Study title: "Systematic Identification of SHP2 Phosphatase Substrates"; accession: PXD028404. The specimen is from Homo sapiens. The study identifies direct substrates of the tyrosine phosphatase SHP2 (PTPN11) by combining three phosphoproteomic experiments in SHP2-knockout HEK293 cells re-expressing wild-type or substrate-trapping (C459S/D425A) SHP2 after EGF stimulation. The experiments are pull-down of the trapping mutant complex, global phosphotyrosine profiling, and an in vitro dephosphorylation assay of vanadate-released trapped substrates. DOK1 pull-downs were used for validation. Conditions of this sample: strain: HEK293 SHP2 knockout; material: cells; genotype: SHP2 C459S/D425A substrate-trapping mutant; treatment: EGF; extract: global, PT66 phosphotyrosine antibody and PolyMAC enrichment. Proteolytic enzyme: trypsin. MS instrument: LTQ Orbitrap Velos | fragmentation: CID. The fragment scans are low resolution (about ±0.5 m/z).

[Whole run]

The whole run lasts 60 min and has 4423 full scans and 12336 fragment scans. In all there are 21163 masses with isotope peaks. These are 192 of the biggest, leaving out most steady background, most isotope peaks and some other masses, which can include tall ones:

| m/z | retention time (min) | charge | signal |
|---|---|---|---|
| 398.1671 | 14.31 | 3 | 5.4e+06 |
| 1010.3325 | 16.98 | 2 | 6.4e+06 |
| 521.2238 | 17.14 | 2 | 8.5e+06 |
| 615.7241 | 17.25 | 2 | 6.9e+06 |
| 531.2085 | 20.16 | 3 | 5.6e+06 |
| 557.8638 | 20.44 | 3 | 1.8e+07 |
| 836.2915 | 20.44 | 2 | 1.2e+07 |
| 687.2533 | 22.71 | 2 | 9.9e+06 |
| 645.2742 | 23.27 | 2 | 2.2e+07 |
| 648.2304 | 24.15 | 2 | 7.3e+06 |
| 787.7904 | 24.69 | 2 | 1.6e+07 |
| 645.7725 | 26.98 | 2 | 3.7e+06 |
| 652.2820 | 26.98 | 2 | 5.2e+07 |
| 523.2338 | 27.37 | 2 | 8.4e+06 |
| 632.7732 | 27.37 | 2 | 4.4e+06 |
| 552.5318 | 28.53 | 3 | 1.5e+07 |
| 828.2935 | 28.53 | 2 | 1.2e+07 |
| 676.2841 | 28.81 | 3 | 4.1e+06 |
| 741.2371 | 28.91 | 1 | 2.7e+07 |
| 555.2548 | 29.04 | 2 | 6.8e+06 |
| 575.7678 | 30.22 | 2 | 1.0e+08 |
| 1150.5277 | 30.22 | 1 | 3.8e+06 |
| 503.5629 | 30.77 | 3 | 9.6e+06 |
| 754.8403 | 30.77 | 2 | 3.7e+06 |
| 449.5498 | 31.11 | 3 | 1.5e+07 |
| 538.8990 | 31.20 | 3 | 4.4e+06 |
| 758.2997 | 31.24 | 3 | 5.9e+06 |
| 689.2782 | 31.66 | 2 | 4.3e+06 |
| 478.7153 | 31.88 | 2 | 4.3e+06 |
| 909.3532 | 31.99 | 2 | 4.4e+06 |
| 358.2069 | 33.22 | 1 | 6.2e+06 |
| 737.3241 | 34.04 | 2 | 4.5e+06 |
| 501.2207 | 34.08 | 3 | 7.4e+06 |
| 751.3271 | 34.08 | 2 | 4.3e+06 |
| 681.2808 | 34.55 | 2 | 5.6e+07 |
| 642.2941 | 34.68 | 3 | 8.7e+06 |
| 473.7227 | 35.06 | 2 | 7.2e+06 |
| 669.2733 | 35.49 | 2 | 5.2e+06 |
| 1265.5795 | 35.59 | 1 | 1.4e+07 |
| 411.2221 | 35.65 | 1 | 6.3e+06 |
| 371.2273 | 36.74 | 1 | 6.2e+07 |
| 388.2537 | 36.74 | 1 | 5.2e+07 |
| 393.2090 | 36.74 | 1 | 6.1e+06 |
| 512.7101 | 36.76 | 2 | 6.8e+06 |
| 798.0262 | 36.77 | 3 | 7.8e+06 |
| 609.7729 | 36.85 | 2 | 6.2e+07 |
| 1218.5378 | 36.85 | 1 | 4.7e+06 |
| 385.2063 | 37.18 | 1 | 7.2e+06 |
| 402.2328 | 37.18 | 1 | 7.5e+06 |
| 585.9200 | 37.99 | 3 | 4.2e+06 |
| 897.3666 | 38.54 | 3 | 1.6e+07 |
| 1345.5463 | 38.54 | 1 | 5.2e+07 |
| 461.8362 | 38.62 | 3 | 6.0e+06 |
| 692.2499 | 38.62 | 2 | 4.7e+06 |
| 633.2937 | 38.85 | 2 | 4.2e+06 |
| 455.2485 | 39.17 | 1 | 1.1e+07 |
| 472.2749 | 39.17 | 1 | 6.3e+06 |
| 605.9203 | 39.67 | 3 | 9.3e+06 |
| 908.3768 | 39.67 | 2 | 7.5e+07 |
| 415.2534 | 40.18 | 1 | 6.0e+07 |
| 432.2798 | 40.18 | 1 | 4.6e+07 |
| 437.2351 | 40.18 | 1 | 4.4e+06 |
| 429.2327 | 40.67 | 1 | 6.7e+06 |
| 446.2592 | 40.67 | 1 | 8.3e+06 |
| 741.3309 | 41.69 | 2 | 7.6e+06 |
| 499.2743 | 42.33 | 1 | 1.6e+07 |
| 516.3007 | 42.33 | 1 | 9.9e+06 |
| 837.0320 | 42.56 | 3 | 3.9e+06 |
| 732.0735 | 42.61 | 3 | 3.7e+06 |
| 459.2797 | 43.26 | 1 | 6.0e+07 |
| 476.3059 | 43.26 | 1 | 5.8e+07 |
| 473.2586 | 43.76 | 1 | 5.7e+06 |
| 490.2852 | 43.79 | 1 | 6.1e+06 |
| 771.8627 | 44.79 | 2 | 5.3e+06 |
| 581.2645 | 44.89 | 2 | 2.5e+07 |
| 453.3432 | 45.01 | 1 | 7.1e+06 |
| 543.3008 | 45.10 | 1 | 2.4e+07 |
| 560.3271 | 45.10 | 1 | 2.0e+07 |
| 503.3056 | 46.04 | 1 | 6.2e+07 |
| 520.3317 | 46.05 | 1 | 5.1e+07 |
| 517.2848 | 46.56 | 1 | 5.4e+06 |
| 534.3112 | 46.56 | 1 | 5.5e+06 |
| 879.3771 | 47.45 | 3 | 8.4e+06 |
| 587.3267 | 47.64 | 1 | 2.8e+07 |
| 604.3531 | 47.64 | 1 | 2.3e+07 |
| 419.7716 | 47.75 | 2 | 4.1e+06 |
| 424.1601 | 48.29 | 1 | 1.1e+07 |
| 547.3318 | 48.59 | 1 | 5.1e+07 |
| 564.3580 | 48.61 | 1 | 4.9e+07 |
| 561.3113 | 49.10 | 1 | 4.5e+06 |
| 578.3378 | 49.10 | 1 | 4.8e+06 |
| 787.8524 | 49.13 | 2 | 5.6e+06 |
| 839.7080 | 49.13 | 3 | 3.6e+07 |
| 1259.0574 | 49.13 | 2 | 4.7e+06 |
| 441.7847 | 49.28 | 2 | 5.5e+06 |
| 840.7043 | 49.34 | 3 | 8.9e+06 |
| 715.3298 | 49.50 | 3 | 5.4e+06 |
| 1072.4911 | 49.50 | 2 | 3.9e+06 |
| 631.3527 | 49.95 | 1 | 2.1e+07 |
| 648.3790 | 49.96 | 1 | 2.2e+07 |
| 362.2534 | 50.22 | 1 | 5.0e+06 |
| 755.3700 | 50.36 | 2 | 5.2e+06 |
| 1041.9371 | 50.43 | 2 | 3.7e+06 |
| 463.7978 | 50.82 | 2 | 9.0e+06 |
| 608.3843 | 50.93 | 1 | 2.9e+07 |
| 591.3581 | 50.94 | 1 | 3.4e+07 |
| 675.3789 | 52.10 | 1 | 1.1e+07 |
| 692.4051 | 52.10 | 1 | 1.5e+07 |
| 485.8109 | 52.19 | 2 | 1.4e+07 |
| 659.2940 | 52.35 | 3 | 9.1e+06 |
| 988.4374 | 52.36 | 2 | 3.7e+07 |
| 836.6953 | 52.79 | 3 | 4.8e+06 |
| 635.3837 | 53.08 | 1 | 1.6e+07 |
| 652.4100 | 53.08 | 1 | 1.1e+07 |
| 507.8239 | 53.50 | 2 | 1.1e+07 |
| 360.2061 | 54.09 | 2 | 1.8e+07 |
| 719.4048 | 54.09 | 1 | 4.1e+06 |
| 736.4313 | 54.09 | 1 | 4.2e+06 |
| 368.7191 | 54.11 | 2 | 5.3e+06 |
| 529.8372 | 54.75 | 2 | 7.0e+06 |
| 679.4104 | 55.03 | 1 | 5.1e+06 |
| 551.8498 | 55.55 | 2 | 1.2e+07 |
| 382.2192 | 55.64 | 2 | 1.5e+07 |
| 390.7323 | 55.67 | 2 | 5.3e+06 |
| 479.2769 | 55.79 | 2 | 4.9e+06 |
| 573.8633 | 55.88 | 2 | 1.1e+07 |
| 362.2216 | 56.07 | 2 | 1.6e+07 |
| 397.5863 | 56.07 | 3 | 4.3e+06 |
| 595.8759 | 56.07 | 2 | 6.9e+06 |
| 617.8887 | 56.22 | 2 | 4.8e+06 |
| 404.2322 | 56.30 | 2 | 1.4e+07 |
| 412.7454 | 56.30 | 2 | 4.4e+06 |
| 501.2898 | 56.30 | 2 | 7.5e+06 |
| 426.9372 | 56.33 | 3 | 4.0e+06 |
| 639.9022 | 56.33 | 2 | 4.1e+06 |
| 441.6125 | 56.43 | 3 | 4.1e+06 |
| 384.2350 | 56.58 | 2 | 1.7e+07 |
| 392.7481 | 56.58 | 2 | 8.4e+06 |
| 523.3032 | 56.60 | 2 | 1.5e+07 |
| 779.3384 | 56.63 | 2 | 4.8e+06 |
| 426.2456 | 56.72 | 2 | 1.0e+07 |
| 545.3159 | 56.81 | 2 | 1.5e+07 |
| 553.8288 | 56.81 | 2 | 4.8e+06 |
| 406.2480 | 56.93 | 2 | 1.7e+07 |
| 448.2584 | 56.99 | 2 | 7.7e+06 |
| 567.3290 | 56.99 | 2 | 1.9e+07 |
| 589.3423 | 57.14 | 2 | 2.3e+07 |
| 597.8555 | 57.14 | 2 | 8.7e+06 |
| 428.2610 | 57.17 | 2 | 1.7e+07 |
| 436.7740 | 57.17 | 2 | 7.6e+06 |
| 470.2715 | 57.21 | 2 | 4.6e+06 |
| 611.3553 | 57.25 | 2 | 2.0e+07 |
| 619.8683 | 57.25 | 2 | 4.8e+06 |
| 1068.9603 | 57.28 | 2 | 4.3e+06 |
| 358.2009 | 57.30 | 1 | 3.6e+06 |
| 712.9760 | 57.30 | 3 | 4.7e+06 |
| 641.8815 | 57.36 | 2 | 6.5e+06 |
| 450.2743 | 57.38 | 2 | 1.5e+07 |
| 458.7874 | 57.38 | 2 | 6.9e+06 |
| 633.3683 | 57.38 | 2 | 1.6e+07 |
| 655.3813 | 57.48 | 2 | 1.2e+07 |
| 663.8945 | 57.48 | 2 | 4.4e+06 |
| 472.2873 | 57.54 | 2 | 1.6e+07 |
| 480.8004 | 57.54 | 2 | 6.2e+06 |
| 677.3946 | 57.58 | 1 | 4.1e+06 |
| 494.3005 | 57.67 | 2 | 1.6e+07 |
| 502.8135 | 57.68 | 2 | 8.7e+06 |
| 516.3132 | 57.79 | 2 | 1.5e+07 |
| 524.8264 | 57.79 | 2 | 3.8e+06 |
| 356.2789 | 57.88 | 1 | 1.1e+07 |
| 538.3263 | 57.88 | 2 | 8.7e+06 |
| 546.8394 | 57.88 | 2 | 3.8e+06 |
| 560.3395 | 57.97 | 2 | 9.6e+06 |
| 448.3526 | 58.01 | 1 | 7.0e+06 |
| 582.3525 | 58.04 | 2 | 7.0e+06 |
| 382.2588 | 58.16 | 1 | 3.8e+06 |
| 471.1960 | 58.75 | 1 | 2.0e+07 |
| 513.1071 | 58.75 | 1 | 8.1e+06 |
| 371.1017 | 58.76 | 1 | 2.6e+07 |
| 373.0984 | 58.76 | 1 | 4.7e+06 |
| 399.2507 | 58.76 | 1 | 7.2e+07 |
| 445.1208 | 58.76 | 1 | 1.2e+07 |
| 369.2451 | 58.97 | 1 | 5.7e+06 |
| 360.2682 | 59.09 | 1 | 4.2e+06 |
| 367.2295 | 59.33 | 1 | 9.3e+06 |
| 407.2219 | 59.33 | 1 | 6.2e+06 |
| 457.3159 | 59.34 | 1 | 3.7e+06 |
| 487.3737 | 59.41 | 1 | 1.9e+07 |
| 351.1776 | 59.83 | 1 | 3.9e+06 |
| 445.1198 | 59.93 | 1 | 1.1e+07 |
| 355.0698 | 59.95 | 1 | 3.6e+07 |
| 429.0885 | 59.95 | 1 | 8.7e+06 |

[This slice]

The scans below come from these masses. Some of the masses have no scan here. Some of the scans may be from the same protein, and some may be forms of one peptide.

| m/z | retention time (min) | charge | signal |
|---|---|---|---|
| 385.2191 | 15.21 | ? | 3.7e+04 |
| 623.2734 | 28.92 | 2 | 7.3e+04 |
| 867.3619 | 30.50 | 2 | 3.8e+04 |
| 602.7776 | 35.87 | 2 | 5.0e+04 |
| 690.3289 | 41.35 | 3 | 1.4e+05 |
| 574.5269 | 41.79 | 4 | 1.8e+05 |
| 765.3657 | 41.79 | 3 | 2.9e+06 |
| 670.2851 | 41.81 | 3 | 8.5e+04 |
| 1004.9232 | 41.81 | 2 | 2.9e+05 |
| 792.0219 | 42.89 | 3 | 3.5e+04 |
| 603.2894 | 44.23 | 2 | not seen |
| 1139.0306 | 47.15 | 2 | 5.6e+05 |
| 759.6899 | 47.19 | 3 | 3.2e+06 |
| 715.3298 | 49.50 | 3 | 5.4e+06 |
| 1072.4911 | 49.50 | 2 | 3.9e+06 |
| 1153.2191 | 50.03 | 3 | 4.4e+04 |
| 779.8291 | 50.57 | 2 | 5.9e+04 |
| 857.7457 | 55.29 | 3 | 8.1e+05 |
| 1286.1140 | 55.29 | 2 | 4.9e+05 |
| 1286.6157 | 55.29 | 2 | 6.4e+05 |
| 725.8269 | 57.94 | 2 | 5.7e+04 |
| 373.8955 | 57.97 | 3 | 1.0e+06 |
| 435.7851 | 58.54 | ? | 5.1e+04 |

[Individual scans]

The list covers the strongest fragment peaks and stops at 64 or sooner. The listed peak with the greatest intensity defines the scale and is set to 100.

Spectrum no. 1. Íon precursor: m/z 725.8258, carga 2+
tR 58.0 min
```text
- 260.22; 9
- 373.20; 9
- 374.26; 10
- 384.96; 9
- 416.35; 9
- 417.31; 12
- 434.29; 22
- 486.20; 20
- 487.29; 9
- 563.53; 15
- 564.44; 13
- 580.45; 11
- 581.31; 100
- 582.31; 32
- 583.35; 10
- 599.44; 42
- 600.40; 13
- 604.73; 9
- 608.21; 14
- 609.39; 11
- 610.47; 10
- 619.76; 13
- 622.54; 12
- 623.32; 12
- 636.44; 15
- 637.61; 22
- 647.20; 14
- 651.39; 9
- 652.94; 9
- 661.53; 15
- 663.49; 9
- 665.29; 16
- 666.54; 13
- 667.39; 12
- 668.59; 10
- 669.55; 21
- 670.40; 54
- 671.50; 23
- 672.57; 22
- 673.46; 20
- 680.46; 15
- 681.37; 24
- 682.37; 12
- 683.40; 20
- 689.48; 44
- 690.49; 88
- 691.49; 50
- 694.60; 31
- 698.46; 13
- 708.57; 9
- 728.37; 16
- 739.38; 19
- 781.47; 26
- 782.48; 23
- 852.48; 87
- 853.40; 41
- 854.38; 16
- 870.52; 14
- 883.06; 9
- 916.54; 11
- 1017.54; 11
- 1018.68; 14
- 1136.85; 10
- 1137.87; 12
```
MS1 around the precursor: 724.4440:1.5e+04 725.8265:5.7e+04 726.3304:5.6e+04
Assigned peaks: y4-NH3 (417.31), y4 (434.29), b3 (486.20), b3 iso1 (487.29), y5 (581.31), y5 iso1 (582.31), b4 (599.44), b4 iso1 (600.40), y11 2+ (669.55), b5 (670.40), b5 iso1 (671.50), y6 (694.60), b6-H2O (739.38), y7 (781.47), y8 (852.48), y8 iso1 (853.40), b7 (870.52), b8 (1017.54)
Plausible peptides:
1. [+42.0106]-AEY[+79.9663]LASIFGTEK (0.99)
Protein: Splicing factor U2AF 35 kDa subunit (U2AF1, Q01081) (or a close relative)

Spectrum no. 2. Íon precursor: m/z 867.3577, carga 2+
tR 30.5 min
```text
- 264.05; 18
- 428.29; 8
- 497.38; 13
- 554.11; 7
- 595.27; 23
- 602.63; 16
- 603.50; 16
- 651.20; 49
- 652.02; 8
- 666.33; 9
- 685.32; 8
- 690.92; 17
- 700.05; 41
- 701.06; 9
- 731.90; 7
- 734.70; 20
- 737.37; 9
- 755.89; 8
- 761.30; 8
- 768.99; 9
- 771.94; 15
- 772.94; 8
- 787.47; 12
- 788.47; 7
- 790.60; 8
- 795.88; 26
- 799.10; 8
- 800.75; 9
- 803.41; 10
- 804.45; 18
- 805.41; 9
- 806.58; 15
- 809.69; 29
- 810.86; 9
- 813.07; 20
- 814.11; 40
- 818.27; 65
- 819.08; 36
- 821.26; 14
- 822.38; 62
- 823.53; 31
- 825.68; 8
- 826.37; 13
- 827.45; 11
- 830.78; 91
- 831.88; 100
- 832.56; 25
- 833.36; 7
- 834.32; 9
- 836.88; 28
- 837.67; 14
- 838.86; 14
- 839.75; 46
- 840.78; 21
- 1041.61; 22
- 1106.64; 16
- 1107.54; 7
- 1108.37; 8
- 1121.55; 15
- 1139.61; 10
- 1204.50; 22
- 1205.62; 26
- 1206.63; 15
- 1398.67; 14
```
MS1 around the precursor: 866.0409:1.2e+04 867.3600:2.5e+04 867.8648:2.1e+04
Assigned peaks: y9-H3PO4 2+ (428.29), y5-H3PO4 (497.38), y5 (595.27), y12 2+ or y13-H3PO4 2+ (602.63), y13 2+ or y14-H3PO4 2+ (651.20), y6 (666.33), y14 2+ (700.05), y7 (737.37), parent-H3PO4 2+ (818.27), y16 2+ (831.88), b12-H3PO4 (1041.61), y12-H3PO4 (1106.64), b12-H2O (1121.55), b12 (1139.61), y12 (1204.50), y14 (1398.67)
Plausible peptides:
1. APS[+79.9663]PPPPGSEAAPS[+79.9663]PSK (0.75)
2. APS[+79.9663]PPPPGSEAAPSPS[+79.9663]K (0.20)
The site of the modification is ambiguous.
Protein: Scavenger receptor class F member 2 (SCARF2, Q96GP6)

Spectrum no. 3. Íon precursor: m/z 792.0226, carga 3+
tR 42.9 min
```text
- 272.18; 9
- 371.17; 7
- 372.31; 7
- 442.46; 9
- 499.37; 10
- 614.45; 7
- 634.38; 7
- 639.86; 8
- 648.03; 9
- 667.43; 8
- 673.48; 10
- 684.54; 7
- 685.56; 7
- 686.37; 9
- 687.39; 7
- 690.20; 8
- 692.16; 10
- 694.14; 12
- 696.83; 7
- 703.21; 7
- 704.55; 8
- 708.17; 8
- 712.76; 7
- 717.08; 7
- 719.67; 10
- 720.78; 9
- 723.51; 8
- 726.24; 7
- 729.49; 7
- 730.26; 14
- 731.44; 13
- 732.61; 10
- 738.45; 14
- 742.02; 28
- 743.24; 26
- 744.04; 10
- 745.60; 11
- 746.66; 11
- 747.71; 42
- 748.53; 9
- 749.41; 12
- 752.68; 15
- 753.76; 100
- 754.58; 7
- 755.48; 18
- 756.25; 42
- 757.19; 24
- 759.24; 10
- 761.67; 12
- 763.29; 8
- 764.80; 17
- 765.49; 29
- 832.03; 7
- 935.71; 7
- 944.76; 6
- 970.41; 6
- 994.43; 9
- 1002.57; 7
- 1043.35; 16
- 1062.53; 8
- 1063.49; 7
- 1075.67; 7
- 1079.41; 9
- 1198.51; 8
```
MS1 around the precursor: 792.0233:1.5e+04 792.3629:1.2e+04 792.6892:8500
Assigned peaks: y2 (272.18), y3 (371.17), y4 (499.37), y6-H3PO4 (667.43), y11-H2O 2+ (712.76), y7-H3PO4 (738.45), y19 3+ (749.41), b14-H3PO4 2+ or y12-H2O 2+ (756.25), y6 or y12 2+ (765.49), b17 2+ (1002.57), b10-NH3 (1062.53), b10 (1079.41)
Plausible peptides:
1. QPAPKPEPSFS[+79.9663]EYAS[+79.9663]VQVPR (0.65)
2. QPAPKPEPSFS[+79.9663]EY[+79.9663]ASVQVPR (0.10)
3. QPAPKPEPS[+79.9663]FSEYAS[+79.9663]VQVPR (0.10)
The site of the modification is ambiguous.
Protein: Tyrosine-protein phosphatase non-receptor type substrate 1 (SIRPA, P78324)

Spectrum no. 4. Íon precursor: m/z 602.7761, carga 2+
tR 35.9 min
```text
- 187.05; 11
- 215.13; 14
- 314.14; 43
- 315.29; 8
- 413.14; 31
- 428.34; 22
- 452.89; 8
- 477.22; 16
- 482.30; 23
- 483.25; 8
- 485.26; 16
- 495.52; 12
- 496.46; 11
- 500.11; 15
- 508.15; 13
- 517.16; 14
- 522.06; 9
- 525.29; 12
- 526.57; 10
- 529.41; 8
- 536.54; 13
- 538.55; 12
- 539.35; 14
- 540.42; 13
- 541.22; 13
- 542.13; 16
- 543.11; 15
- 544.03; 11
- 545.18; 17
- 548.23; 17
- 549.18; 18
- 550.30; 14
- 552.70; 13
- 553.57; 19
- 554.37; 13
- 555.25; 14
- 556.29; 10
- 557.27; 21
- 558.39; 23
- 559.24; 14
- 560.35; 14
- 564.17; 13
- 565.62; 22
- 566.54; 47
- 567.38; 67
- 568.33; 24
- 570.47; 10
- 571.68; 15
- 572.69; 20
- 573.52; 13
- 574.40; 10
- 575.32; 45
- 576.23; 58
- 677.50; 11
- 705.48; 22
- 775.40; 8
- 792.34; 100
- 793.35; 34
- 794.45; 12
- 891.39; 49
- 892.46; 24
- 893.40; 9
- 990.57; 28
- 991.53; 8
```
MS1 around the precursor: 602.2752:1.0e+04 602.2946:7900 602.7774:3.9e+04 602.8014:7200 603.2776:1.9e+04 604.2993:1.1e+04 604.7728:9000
Assigned peaks: a2 (187.05), b2 (215.13), b3 (314.14), b4 (413.14), y3 (477.22), b5-H2O (482.30), b5-H2O iso1 (483.25), y6-NH3 (775.40), y6 (792.34), y6 iso1 (793.35), y7 (891.39), y7 iso1 (892.46), y8 (990.57), y8 iso1 (991.53)
Plausible peptides:
1. DVVVSVEY[+79.9663]SK (0.60)
2. DVVVSVEYS[+79.9663]K (0.30)
3. DVVVS[+79.9663]VEYSK (0.05)
The site of the modification is ambiguous.
Protein: Solute carrier family 12 member 2 (SLC12A2, P55011)

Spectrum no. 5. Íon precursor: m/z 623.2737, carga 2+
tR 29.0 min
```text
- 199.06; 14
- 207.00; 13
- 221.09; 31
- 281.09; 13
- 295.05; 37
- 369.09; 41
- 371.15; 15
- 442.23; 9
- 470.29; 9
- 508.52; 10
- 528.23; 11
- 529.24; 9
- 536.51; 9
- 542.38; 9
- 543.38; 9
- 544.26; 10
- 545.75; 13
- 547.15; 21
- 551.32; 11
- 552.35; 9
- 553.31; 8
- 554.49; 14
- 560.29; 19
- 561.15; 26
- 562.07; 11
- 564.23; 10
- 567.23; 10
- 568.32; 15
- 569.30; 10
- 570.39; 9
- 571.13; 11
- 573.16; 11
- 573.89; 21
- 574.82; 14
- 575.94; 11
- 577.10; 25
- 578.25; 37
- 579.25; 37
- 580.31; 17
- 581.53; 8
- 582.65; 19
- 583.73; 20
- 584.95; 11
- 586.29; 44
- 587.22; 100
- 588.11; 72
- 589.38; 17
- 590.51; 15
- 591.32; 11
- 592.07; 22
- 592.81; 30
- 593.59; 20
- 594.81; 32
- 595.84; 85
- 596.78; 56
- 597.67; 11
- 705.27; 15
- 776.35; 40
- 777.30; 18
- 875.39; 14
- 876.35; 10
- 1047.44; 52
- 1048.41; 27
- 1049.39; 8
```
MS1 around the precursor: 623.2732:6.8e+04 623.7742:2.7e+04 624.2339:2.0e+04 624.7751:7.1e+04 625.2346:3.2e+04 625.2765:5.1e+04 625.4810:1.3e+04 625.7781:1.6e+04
Assigned peaks: b2 (199.06), b4 (371.15), b5 (470.29), y10 2+ (573.89), y5 (705.27), y6 (776.35), y6 iso1 (777.30), y7 (875.39), y9 (1047.44), y9 iso1 (1048.41)
Plausible peptides:
1. VVGDVAY[+79.9663]DEAK (0.90)
Protein: C-1-tetrahydrofolate synthase, cytoplasmic (MTHFD1, P11586)

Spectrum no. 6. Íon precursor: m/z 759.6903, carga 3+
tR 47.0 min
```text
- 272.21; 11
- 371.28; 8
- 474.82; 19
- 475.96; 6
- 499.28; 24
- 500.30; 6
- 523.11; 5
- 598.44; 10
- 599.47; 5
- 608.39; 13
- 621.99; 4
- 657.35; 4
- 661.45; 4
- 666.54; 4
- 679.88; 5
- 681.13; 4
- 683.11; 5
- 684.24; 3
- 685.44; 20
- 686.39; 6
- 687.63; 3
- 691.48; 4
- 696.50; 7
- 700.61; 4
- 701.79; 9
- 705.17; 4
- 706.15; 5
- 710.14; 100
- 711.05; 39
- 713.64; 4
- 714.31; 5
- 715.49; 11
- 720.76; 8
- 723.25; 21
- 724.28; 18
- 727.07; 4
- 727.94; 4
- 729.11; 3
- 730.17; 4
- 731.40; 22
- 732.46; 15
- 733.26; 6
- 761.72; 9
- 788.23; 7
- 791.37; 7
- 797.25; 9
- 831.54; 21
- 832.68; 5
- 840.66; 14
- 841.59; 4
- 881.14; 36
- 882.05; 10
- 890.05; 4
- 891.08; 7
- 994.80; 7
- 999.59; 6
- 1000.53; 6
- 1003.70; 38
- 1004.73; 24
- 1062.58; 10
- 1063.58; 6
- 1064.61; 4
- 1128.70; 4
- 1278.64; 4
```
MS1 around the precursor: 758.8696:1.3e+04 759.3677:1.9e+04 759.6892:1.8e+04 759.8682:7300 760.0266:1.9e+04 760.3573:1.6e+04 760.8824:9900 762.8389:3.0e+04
Assigned peaks: y2 (272.21), y3 (371.28), y4 (499.28), y5 (598.44), y5 iso1 (599.47), y10 2+ (608.39), y6 (685.44), y6 iso1 (686.39), b7 (731.40), b13 2+ (761.72), b14 2+ (797.25), b15-H2O 2+ (831.54), b15 2+ (840.66), b16-H2O 2+ (881.14), b16 2+ (890.05), b18 2+ (1003.70), b10 (1062.58), b10 iso1 (1063.58), b12 (1278.64)
Plausible peptides:
1. [-17.0265]-QPAPKPEPSFSEY[+79.9663]ASVQVPR (0.90)
2. [-17.0265]-QPAPKPEPSFS[+79.9663]EYASVQVPR (0.05)
The site of the modification is ambiguous.
Protein: Tyrosine-protein phosphatase non-receptor type substrate 1 (SIRPA, P78324)

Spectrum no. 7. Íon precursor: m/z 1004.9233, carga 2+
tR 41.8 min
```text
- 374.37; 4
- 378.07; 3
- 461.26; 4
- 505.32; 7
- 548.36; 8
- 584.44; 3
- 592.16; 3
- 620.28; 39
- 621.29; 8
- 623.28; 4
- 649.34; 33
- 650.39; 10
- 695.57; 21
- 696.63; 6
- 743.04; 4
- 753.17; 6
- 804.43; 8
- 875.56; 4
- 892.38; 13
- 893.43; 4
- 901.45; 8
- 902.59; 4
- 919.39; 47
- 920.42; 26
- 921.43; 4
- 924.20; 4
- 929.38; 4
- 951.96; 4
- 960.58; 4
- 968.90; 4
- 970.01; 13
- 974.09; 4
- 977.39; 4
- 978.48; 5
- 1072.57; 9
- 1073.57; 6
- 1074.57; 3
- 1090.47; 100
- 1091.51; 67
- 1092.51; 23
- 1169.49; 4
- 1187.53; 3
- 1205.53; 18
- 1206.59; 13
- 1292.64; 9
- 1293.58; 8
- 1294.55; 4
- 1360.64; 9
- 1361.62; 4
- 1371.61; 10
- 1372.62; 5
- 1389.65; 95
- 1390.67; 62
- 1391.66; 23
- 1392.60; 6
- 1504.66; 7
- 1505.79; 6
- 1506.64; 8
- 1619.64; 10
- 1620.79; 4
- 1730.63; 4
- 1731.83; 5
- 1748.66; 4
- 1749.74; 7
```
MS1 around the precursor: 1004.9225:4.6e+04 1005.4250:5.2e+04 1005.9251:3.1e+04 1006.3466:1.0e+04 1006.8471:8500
Assigned peaks: y4 (374.37), y5 (461.26), b4 (505.32), y6 (548.36), b5 (620.28), b5 iso1 (621.29), y7 (649.34), y7 iso1 (650.39), y13 2+ (695.57), b7 (804.43), y8 (892.38), y8 iso1 (893.43), b8-H2O (901.45), b8-H2O iso1 (902.59), b8 (919.39), b8 iso1 (920.42), y10-H2O (1072.57), y10 (1090.47), y10 iso1 (1091.51), y11-H2O (1187.53), y11 (1205.53), y11 iso1 (1206.59), y12 (1292.64), y12 iso1 (1293.58), b11 (1360.64), b11 iso1 (1361.62), y13-H2O (1371.61), y13 (1389.65), y13 iso1 (1390.67), y14 (1504.66), y14 iso1 (1505.79), y15 (1619.64), y15 iso1 (1620.79)
Plausible peptides:
1. FLEDDPSDPTY[+79.9663]TSSLGGK (0.99)
Protein: Ephrin type-B receptor 3 (EPHB3, P54753)

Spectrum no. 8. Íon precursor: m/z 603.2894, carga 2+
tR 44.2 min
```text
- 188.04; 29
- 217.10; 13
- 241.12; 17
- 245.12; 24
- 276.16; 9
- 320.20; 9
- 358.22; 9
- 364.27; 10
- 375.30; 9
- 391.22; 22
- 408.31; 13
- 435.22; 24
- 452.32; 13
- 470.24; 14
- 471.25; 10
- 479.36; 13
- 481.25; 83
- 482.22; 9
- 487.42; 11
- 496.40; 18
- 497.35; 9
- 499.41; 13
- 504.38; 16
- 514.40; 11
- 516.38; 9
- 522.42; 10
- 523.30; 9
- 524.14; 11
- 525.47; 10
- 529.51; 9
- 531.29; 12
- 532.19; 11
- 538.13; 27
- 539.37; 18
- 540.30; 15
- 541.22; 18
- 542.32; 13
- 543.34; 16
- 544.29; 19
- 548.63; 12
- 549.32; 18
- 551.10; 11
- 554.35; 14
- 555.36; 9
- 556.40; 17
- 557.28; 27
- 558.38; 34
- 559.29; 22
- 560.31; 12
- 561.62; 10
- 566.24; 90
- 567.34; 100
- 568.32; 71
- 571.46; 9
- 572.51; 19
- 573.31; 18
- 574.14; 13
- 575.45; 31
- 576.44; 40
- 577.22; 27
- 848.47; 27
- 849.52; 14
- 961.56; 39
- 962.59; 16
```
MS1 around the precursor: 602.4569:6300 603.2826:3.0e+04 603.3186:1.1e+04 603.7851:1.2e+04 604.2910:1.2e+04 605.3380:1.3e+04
Assigned peaks: a2 (217.10), b2 (245.12), y2 (276.16), b3 (358.22), y3 (375.30), y7 2+ (481.25), y4 (504.38), y6 (848.47), y6 iso1 (849.52), y7 (961.56), y7 iso1 (962.59)
Plausible peptides:
1. MLLY[+79.9663]TEVTR (0.80)
2. MLLYT[+79.9663]EVTR (0.10)
The site of the modification is ambiguous.
Protein: Rab GDP dissociation inhibitor beta (GDI2, P50395) (or a close relative)

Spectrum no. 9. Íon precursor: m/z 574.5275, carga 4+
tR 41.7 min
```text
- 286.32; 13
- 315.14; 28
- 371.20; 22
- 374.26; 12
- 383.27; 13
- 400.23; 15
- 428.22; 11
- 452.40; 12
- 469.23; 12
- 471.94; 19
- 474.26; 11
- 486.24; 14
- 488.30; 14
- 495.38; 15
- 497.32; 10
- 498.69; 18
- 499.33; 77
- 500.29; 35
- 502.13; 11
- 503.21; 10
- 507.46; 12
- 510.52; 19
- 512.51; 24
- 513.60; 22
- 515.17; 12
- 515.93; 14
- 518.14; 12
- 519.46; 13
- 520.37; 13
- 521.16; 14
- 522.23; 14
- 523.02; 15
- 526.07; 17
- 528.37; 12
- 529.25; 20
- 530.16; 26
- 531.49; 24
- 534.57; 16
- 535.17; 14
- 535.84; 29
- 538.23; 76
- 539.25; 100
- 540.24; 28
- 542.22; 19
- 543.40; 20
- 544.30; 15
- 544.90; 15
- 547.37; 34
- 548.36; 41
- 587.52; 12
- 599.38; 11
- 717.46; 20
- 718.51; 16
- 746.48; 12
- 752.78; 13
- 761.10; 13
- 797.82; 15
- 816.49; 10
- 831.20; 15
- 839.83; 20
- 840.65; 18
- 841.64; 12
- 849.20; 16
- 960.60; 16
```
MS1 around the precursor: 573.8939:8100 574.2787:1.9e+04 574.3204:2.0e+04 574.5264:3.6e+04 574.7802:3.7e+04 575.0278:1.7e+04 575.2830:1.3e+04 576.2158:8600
Assigned peaks: y3 (371.20), y4 (499.33), b15 2+ (849.20)
Plausible peptides:
1. QPAPKPEPSFSEY[+79.9663]ASVQVPR as its M+1 isotope (0.20)
2. QPAPKPEPSFSEYAS[+79.9663]VQVPR as its M+1 isotope (0.10)
The site of the modification is ambiguous.
Protein: Tyrosine-protein phosphatase non-receptor type substrate 1 (SIRPA, P78324), if the peptide is right

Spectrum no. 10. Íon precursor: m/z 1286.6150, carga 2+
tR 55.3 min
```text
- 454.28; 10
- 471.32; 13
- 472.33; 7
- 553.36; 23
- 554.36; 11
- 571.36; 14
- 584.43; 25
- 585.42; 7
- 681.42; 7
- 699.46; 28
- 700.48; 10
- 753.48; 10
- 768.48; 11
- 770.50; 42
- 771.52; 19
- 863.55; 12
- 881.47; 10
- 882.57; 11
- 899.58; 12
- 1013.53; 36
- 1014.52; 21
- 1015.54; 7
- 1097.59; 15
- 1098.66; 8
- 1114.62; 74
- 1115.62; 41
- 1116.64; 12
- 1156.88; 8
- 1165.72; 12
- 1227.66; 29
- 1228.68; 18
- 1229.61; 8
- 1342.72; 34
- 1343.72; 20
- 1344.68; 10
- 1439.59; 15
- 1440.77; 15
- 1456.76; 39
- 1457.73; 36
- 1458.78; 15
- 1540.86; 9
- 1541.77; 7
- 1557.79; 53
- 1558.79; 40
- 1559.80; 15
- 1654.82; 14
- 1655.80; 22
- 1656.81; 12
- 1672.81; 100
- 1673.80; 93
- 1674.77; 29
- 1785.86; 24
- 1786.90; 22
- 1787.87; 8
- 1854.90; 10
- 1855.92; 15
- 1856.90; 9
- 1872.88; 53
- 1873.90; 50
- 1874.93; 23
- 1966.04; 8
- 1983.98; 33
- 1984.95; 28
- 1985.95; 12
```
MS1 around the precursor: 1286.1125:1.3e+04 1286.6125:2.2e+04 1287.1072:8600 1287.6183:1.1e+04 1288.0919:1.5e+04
Assigned peaks: b4-H2O or y4-NH3 (454.28), y4 (471.32), b4 (472.33), b5-H2O (553.36), b5 (571.36), y5 (584.43), y5 iso1 (585.42), y6 or b6 (699.46), y7-NH3 (753.48), b7-H2O (768.48), y7 (770.50), y7 iso1 (771.52), b8-H2O (881.47), b8-NH3 (882.57), b8 (899.58), y8 (1013.53), b9 (1014.52), b9 iso1 (1015.54), b10-H2O or y9-NH3 (1097.59), y9 (1114.62), y10 (1227.66), y10 iso1 (1228.68), b11 (1229.61), y11 (1342.72), y11 iso1 (1343.72), y12 (1456.76), b14-H2O (1540.86), y13 (1557.79), y14-H2O (1654.82), y14-NH3 (1655.80), y14-NH3 iso1 (1656.81), y14 (1672.81), y14 iso1 (1673.80), y15 (1785.86), y15 iso1 (1786.90), b16-H2O or y16-H2O (1854.90), y16-NH3 or b16-NH3 (1855.92), y16 (1872.88), y16 iso1 (1873.90), y17-NH3 (1983.98), y17-NH3 iso1 (1984.95)
Plausible peptides:
1. EITQVQSLDTNDITY[+79.9663]ADLNLPK as its M+1 isotope (0.98)
Protein: a variant or close relative of Tyrosine-protein phosphatase non-receptor type substrate 1 (SIRPA, P78324)

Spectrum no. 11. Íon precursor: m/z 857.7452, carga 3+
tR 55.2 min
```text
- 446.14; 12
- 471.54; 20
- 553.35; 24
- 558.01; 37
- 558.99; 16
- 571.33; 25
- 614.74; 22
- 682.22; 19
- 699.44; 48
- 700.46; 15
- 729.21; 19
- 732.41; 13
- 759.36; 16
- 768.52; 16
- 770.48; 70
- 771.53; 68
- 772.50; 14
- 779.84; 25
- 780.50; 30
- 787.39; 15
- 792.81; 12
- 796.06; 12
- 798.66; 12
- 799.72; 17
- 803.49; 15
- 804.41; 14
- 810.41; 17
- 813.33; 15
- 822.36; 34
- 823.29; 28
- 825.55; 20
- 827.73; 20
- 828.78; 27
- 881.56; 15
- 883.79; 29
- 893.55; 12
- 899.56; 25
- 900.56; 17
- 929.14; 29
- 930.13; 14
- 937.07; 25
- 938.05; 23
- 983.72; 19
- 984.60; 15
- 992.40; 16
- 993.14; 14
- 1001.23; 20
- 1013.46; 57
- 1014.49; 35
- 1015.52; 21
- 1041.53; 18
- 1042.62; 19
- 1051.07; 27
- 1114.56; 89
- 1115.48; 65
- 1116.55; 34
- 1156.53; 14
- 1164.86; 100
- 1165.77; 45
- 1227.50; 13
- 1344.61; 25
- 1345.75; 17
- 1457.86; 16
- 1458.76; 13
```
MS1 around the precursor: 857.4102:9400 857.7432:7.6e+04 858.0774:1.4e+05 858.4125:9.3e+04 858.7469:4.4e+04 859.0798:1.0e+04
Assigned peaks: b5-H2O (553.35), y9 2+ (558.01), b5 (571.33), y6 or b6 (699.44), y12 2+ or b13 2+ (729.21), y7 (770.48), b14 2+ or y13 2+ (779.84), b8-H2O (881.56), y15 2+ (893.55), b8 (899.56), b8 iso1 (900.56), y16 2+ or b16 2+ (937.07), y17 2+ (1001.23), y8 (1013.46), y9 (1114.56), y9 iso1 (1115.48), b20 2+ or y20 2+ (1164.86), y10 (1227.50), b12 (1344.61), b12 iso1 (1345.75), b13 (1457.86), b13 iso1 (1458.76)
Plausible peptides:
1. EITQVQSLDTNDITY[+79.9663]ADLNLPK (0.99)
Protein: a variant or close relative of Tyrosine-protein phosphatase non-receptor type substrate 1 (SIRPA, P78324)

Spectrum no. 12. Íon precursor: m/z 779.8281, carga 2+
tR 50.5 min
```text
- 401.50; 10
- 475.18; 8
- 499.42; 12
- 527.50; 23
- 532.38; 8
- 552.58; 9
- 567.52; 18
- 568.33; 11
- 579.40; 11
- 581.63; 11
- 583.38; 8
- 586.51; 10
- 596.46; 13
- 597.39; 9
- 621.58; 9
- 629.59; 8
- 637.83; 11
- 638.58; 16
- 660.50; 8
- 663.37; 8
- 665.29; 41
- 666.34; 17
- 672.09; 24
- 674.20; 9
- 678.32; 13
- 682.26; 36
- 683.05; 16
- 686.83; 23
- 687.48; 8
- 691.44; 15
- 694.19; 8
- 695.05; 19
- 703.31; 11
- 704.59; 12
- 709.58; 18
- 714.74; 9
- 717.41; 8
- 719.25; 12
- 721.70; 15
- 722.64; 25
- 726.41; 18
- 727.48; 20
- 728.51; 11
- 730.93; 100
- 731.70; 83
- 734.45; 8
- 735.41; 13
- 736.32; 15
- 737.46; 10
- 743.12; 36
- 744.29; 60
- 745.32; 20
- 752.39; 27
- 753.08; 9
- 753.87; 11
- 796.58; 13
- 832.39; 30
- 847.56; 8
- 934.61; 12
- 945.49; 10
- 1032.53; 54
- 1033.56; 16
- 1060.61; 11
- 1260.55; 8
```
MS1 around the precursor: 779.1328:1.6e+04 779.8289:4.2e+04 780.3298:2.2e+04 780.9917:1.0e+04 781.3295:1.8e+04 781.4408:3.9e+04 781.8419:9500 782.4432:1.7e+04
Assigned peaks: a6 (499.42), b6 (527.50), y4 (568.33), b7-H2O (596.46), y5 (665.29), y5 iso1 (666.34), b8-H2O (709.58), b8 (727.48), b8 iso1 (728.51), parent-H3PO4 2+ (730.93), y6-H3PO4 (734.45), b9-H3PO4 (796.58), y6 (832.39), y7-H3PO4 (847.56), y8-H3PO4 (934.61), y7 (945.49), y8 (1032.53), y8 iso1 (1033.56), b11-H3PO4 (1060.61)
Plausible peptides:
1. GEIGGLSLS[+79.9663]PS[+79.9663]PER (0.98)
Protein: Scavenger receptor class F member 2 (SCARF2, Q96GP6)

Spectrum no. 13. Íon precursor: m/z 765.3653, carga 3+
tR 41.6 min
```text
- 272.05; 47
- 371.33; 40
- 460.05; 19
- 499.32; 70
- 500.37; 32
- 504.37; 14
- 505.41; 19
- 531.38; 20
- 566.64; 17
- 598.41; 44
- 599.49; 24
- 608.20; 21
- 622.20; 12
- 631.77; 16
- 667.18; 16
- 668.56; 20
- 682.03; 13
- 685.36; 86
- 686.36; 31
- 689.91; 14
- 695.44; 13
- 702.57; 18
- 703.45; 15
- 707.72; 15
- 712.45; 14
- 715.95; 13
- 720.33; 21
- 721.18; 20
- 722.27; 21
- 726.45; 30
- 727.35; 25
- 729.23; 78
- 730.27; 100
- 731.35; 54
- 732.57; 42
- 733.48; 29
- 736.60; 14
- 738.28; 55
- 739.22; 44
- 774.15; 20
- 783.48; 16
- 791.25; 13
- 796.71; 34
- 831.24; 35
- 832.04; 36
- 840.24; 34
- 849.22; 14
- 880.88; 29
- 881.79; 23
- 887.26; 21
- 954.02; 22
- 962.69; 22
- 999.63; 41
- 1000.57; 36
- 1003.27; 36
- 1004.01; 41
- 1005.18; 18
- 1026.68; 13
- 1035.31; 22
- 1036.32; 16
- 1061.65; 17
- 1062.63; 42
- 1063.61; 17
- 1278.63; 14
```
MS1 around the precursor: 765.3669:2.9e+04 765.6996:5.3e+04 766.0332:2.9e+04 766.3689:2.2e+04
Relative to scan 6, this peptide measures about 17.03 Da heavier. The peaks in common include scan 6's y2, y3, y4, y5, y6 and y10 2+. Shifted by that mass, divided by the ion's charge: that scan's b15 2+ to 849.22.
Assigned peaks: y2 (272.05), y3 (371.33), y4 (499.32), b5-H2O (504.37), b10-H2O 2+ (531.38), y5 (598.41), y10 2+ (608.20), y11 2+ (682.03), y6 (685.36), y6 iso1 (686.36), y13 2+ (774.15), b15 2+ (849.22), y15 2+ (887.26), b17 2+ (962.69), y8 or y17 2+ (999.63), y18 2+ (1035.31)
Plausible peptides:
1. QPAPKPEPSFSEY[+79.9663]ASVQVPR (0.75)
2. QPAPKPEPSFS[+79.9663]EYASVQVPR (0.20)
The site of the modification is ambiguous.
Protein: Tyrosine-protein phosphatase non-receptor type substrate 1 (SIRPA, P78324)

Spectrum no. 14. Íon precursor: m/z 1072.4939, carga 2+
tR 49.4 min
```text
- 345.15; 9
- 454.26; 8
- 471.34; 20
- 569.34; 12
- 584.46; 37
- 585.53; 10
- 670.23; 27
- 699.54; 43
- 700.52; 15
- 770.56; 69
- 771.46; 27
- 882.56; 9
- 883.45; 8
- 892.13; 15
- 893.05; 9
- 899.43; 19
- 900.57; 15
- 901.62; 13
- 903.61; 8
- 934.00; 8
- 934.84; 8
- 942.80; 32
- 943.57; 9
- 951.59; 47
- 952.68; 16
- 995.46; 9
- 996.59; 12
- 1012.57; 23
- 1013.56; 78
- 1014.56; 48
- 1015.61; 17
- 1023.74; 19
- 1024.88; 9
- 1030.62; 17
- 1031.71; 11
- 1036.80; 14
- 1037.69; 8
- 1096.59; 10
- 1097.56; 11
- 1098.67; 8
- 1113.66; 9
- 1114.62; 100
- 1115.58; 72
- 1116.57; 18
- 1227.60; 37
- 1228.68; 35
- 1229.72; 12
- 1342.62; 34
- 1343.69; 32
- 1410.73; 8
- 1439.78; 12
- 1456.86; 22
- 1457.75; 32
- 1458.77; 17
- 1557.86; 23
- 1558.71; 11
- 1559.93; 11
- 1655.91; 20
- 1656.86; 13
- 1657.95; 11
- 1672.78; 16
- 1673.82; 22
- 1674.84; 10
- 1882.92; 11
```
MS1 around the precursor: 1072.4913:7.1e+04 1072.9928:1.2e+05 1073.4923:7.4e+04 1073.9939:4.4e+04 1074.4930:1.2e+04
Assigned peaks: y4 (471.34), b5-H2O (569.34), y5 (584.46), y5 iso1 (585.53), y6 (699.54), y6 iso1 (700.52), y7 (770.56), y7 iso1 (771.46), y15-H2O 2+ (892.13), b8-H2O (899.43), y16 2+ (951.59), y8-H2O (995.46), y8-NH3 (996.59), b9-H2O (1012.57), y8 (1013.56), y8 iso1 (1014.56), b9 (1030.62), b9 iso1 (1031.71), y9-H2O (1096.59), y9-NH3 (1097.56), y9-NH3 iso1 (1098.67), b10-H2O (1113.66), y9 (1114.62), y9 iso1 (1115.58), y10 (1227.60), y10 iso1 (1228.68), y11 (1342.62), y11 iso1 (1343.69), y12-NH3 (1439.78), y12 (1456.86), y13 (1557.86), y13 iso1 (1558.71), y14 (1672.78), b14 (1673.82), b14 iso1 (1674.84), b16-H2O (1882.92)
Plausible peptides:
1. EITQDTNDITY[+79.9663]ADLNLPK (0.99)
Protein: Tyrosine-protein phosphatase non-receptor type substrate 1 (SIRPA, P78324)

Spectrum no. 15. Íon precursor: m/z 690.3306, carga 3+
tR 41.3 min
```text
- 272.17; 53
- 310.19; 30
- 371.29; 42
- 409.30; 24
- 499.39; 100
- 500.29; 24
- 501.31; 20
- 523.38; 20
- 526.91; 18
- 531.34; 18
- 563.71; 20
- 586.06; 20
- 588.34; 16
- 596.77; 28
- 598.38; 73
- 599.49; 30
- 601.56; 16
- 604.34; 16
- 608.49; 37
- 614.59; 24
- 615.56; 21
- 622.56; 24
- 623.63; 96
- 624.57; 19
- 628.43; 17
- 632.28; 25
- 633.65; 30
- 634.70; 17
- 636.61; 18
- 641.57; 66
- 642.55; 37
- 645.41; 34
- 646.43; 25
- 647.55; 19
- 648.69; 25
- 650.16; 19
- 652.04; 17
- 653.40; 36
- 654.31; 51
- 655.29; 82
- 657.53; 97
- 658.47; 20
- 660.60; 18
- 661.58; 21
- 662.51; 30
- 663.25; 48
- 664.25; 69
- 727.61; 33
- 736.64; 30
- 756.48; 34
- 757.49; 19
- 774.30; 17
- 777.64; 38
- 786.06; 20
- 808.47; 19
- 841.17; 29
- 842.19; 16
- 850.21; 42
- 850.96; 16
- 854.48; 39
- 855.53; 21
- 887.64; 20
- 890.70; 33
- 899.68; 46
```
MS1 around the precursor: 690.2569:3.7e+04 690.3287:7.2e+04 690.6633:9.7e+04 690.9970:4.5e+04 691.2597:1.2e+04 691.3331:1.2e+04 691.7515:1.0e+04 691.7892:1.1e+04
Compared with scan 6, this peptide measures about 208.08 Da lighter. The peaks in common include that scan's y2, y3, y4, y5 and y10 2+. Moved by the same mass, divided by the ion's charge: that scan's b7 to 523.38 (b5 here), b10 to 854.48 (b8 here), b13 2+ to 657.53 (b11 2+ here), b15 2+ to 736.64 (b13 2+ here), b16 2+ to 786.06 (b14 2+ here).
Assigned peaks: y2 (272.17), y3 (371.29), y4 (499.39), y4 iso1 (500.29), b5 (523.38), b10-H2O 2+ (526.91), y5 (598.38), y5 iso1 (599.49), y10 2+ (608.49), b11 2+ (657.53), b13 2+ (736.64), y7 (756.48), y7 iso1 (757.49), b14 2+ (786.06), b15 2+ (850.21), b8 (854.48), b8 iso1 (855.53), b16 2+ (899.68)
Plausible peptides:
1. APKPEPSFSEY[+79.9663]ASVQVPR (0.95)
Protein: Tyrosine-protein phosphatase non-receptor type substrate 1 (SIRPA, P78324)

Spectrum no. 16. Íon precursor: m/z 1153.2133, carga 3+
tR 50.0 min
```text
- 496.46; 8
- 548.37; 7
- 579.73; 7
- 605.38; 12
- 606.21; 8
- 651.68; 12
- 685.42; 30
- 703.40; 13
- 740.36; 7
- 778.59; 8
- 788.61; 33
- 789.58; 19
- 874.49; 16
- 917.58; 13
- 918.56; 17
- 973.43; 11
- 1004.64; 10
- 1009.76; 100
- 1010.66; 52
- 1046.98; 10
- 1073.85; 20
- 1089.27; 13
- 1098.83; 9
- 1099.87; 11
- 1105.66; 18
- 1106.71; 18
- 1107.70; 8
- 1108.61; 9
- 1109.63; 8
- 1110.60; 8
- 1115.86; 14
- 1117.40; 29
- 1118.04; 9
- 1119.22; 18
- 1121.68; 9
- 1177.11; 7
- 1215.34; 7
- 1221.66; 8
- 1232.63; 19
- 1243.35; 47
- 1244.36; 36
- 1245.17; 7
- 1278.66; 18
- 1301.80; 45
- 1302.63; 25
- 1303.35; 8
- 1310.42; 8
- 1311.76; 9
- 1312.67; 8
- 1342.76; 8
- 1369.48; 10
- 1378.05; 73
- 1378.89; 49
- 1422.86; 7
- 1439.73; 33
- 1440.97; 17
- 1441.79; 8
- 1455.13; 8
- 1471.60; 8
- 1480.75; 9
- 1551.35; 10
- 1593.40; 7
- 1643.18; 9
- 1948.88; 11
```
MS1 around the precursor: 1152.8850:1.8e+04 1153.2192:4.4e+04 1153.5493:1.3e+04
Assigned peaks: b6-H3PO4 (605.38), y12 2+ (651.68), b6-H2O (685.42), b6 (703.40), y7 (788.61), y7 iso1 (789.58), b9-H3PO4 (874.49), y8 (917.58), y9 (1004.64), y19 2+ (1009.76), y10 (1105.66), y21-H2O 2+ (1121.68), b22 2+ (1177.11), y12 (1301.80), y12 iso1 (1302.63), b12 (1311.76), b12 iso1 (1312.67), b13-H3PO4 (1342.76), y26-H2O 2+ (1369.48), y26 2+ (1378.05), b13-H2O (1422.86), b14-H3PO4 (1439.73), b31-H3PO4 2+ (1593.40)
Plausible peptides:
1. T[+79.9663]PEPVVPTAPELQ[+0.9840]PSTSTDQPVTSEPTSQVTR (0.45)
2. T[+79.9663]PEPVVPTAPELQPSTSTDQ[+0.9840]PVTSEPTSQVTR (0.20)
3. T[+79.9663]PEPVVPTAPELQPSTSTDQPVTSEPTSQVTR as its M+1 isotope (0.20)
A deamidated peptide is hard to tell from a heavier isotope of the unmodified one.
Protein: Mediator of DNA damage checkpoint protein 1 (MDC1, Q14676)

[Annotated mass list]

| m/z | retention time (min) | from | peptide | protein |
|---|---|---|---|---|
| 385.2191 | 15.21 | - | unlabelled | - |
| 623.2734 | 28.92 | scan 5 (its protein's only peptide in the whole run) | VVGDVAY[+79.9663]DEAK | MTHFD1 (rests on one peptide) |
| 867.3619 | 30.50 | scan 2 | APS[+79.9663]PPPPGSEAAPS[+79.9663]PSK (site uncertain) | SCARF2 |
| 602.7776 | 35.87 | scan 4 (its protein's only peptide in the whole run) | DVVVSVEY[+79.9663]SK (site uncertain) | SLC12A2 (rests on one peptide) |
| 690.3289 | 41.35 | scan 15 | APKPEPSFSEY[+79.9663]ASVQVPR | SIRPA |
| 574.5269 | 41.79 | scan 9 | QPAPKPEPSFSEY[+79.9663]ASVQVPR as its M+1 isotope (only a guess) | SIRPA, if the peptide is right |
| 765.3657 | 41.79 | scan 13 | QPAPKPEPSFSEY[+79.9663]ASVQVPR (site uncertain) | SIRPA |
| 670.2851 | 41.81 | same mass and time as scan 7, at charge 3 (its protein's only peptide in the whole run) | FLEDDPSDPTY[+79.9663]TSSLGGK | EPHB3 (rests on one peptide) |
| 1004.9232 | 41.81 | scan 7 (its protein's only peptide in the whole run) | FLEDDPSDPTY[+79.9663]TSSLGGK | EPHB3 (rests on one peptide) |
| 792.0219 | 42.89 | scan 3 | QPAPKPEPSFS[+79.9663]EYAS[+79.9663]VQVPR (site uncertain) | SIRPA |
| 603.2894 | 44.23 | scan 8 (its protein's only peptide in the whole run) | MLLY[+79.9663]TEVTR (site uncertain) | GDI2 (or a close relative) (rests on one peptide) |
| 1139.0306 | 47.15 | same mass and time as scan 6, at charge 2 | [-17.0265]-QPAPKPEPSFSEY[+79.9663]ASVQVPR (site uncertain) | SIRPA |
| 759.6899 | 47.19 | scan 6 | [-17.0265]-QPAPKPEPSFSEY[+79.9663]ASVQVPR (site uncertain) | SIRPA |
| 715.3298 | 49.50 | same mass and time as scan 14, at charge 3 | EITQDTNDITY[+79.9663]ADLNLPK | SIRPA |
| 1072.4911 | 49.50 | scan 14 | EITQDTNDITY[+79.9663]ADLNLPK | SIRPA |
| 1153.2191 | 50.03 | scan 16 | T[+79.9663]PEPVVPTAPELQ[+0.9840]PSTSTDQPVTSEPTSQVTR (uncertain) | MDC1 |
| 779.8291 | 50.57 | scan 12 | GEIGGLSLS[+79.9663]PS[+79.9663]PER | SCARF2 |
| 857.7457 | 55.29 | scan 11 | EITQVQSLDTNDITY[+79.9663]ADLNLPK | a variant or close relative of SIRPA |
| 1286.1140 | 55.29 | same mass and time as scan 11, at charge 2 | EITQVQSLDTNDITY[+79.9663]ADLNLPK | a variant or close relative of SIRPA |
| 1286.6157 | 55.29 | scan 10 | EITQVQSLDTNDITY[+79.9663]ADLNLPK as its M+1 isotope | a variant or close relative of SIRPA |
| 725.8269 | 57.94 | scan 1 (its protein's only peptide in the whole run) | [+42.0106]-AEY[+79.9663]LASIFGTEK | U2AF1 (or a close relative) (rests on one peptide) |
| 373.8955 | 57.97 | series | likely a PEG-type polymer or detergent, in a series with steps of C2H4O | - |
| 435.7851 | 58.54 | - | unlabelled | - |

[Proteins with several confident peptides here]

- Scans 2 and 12: 2 peptides of Scavenger receptor class F member 2 (SCARF2, Q96GP6). These scans cover residues 643-656 and 685-701 of its 871 residues.
- Scans 3, 6, 10, 11, 13, 14 and 15: 4 peptides of Tyrosine-protein phosphatase non-receptor type substrate 1 (SIRPA, P78324) or of its close relatives. Scan 9 may belong here too.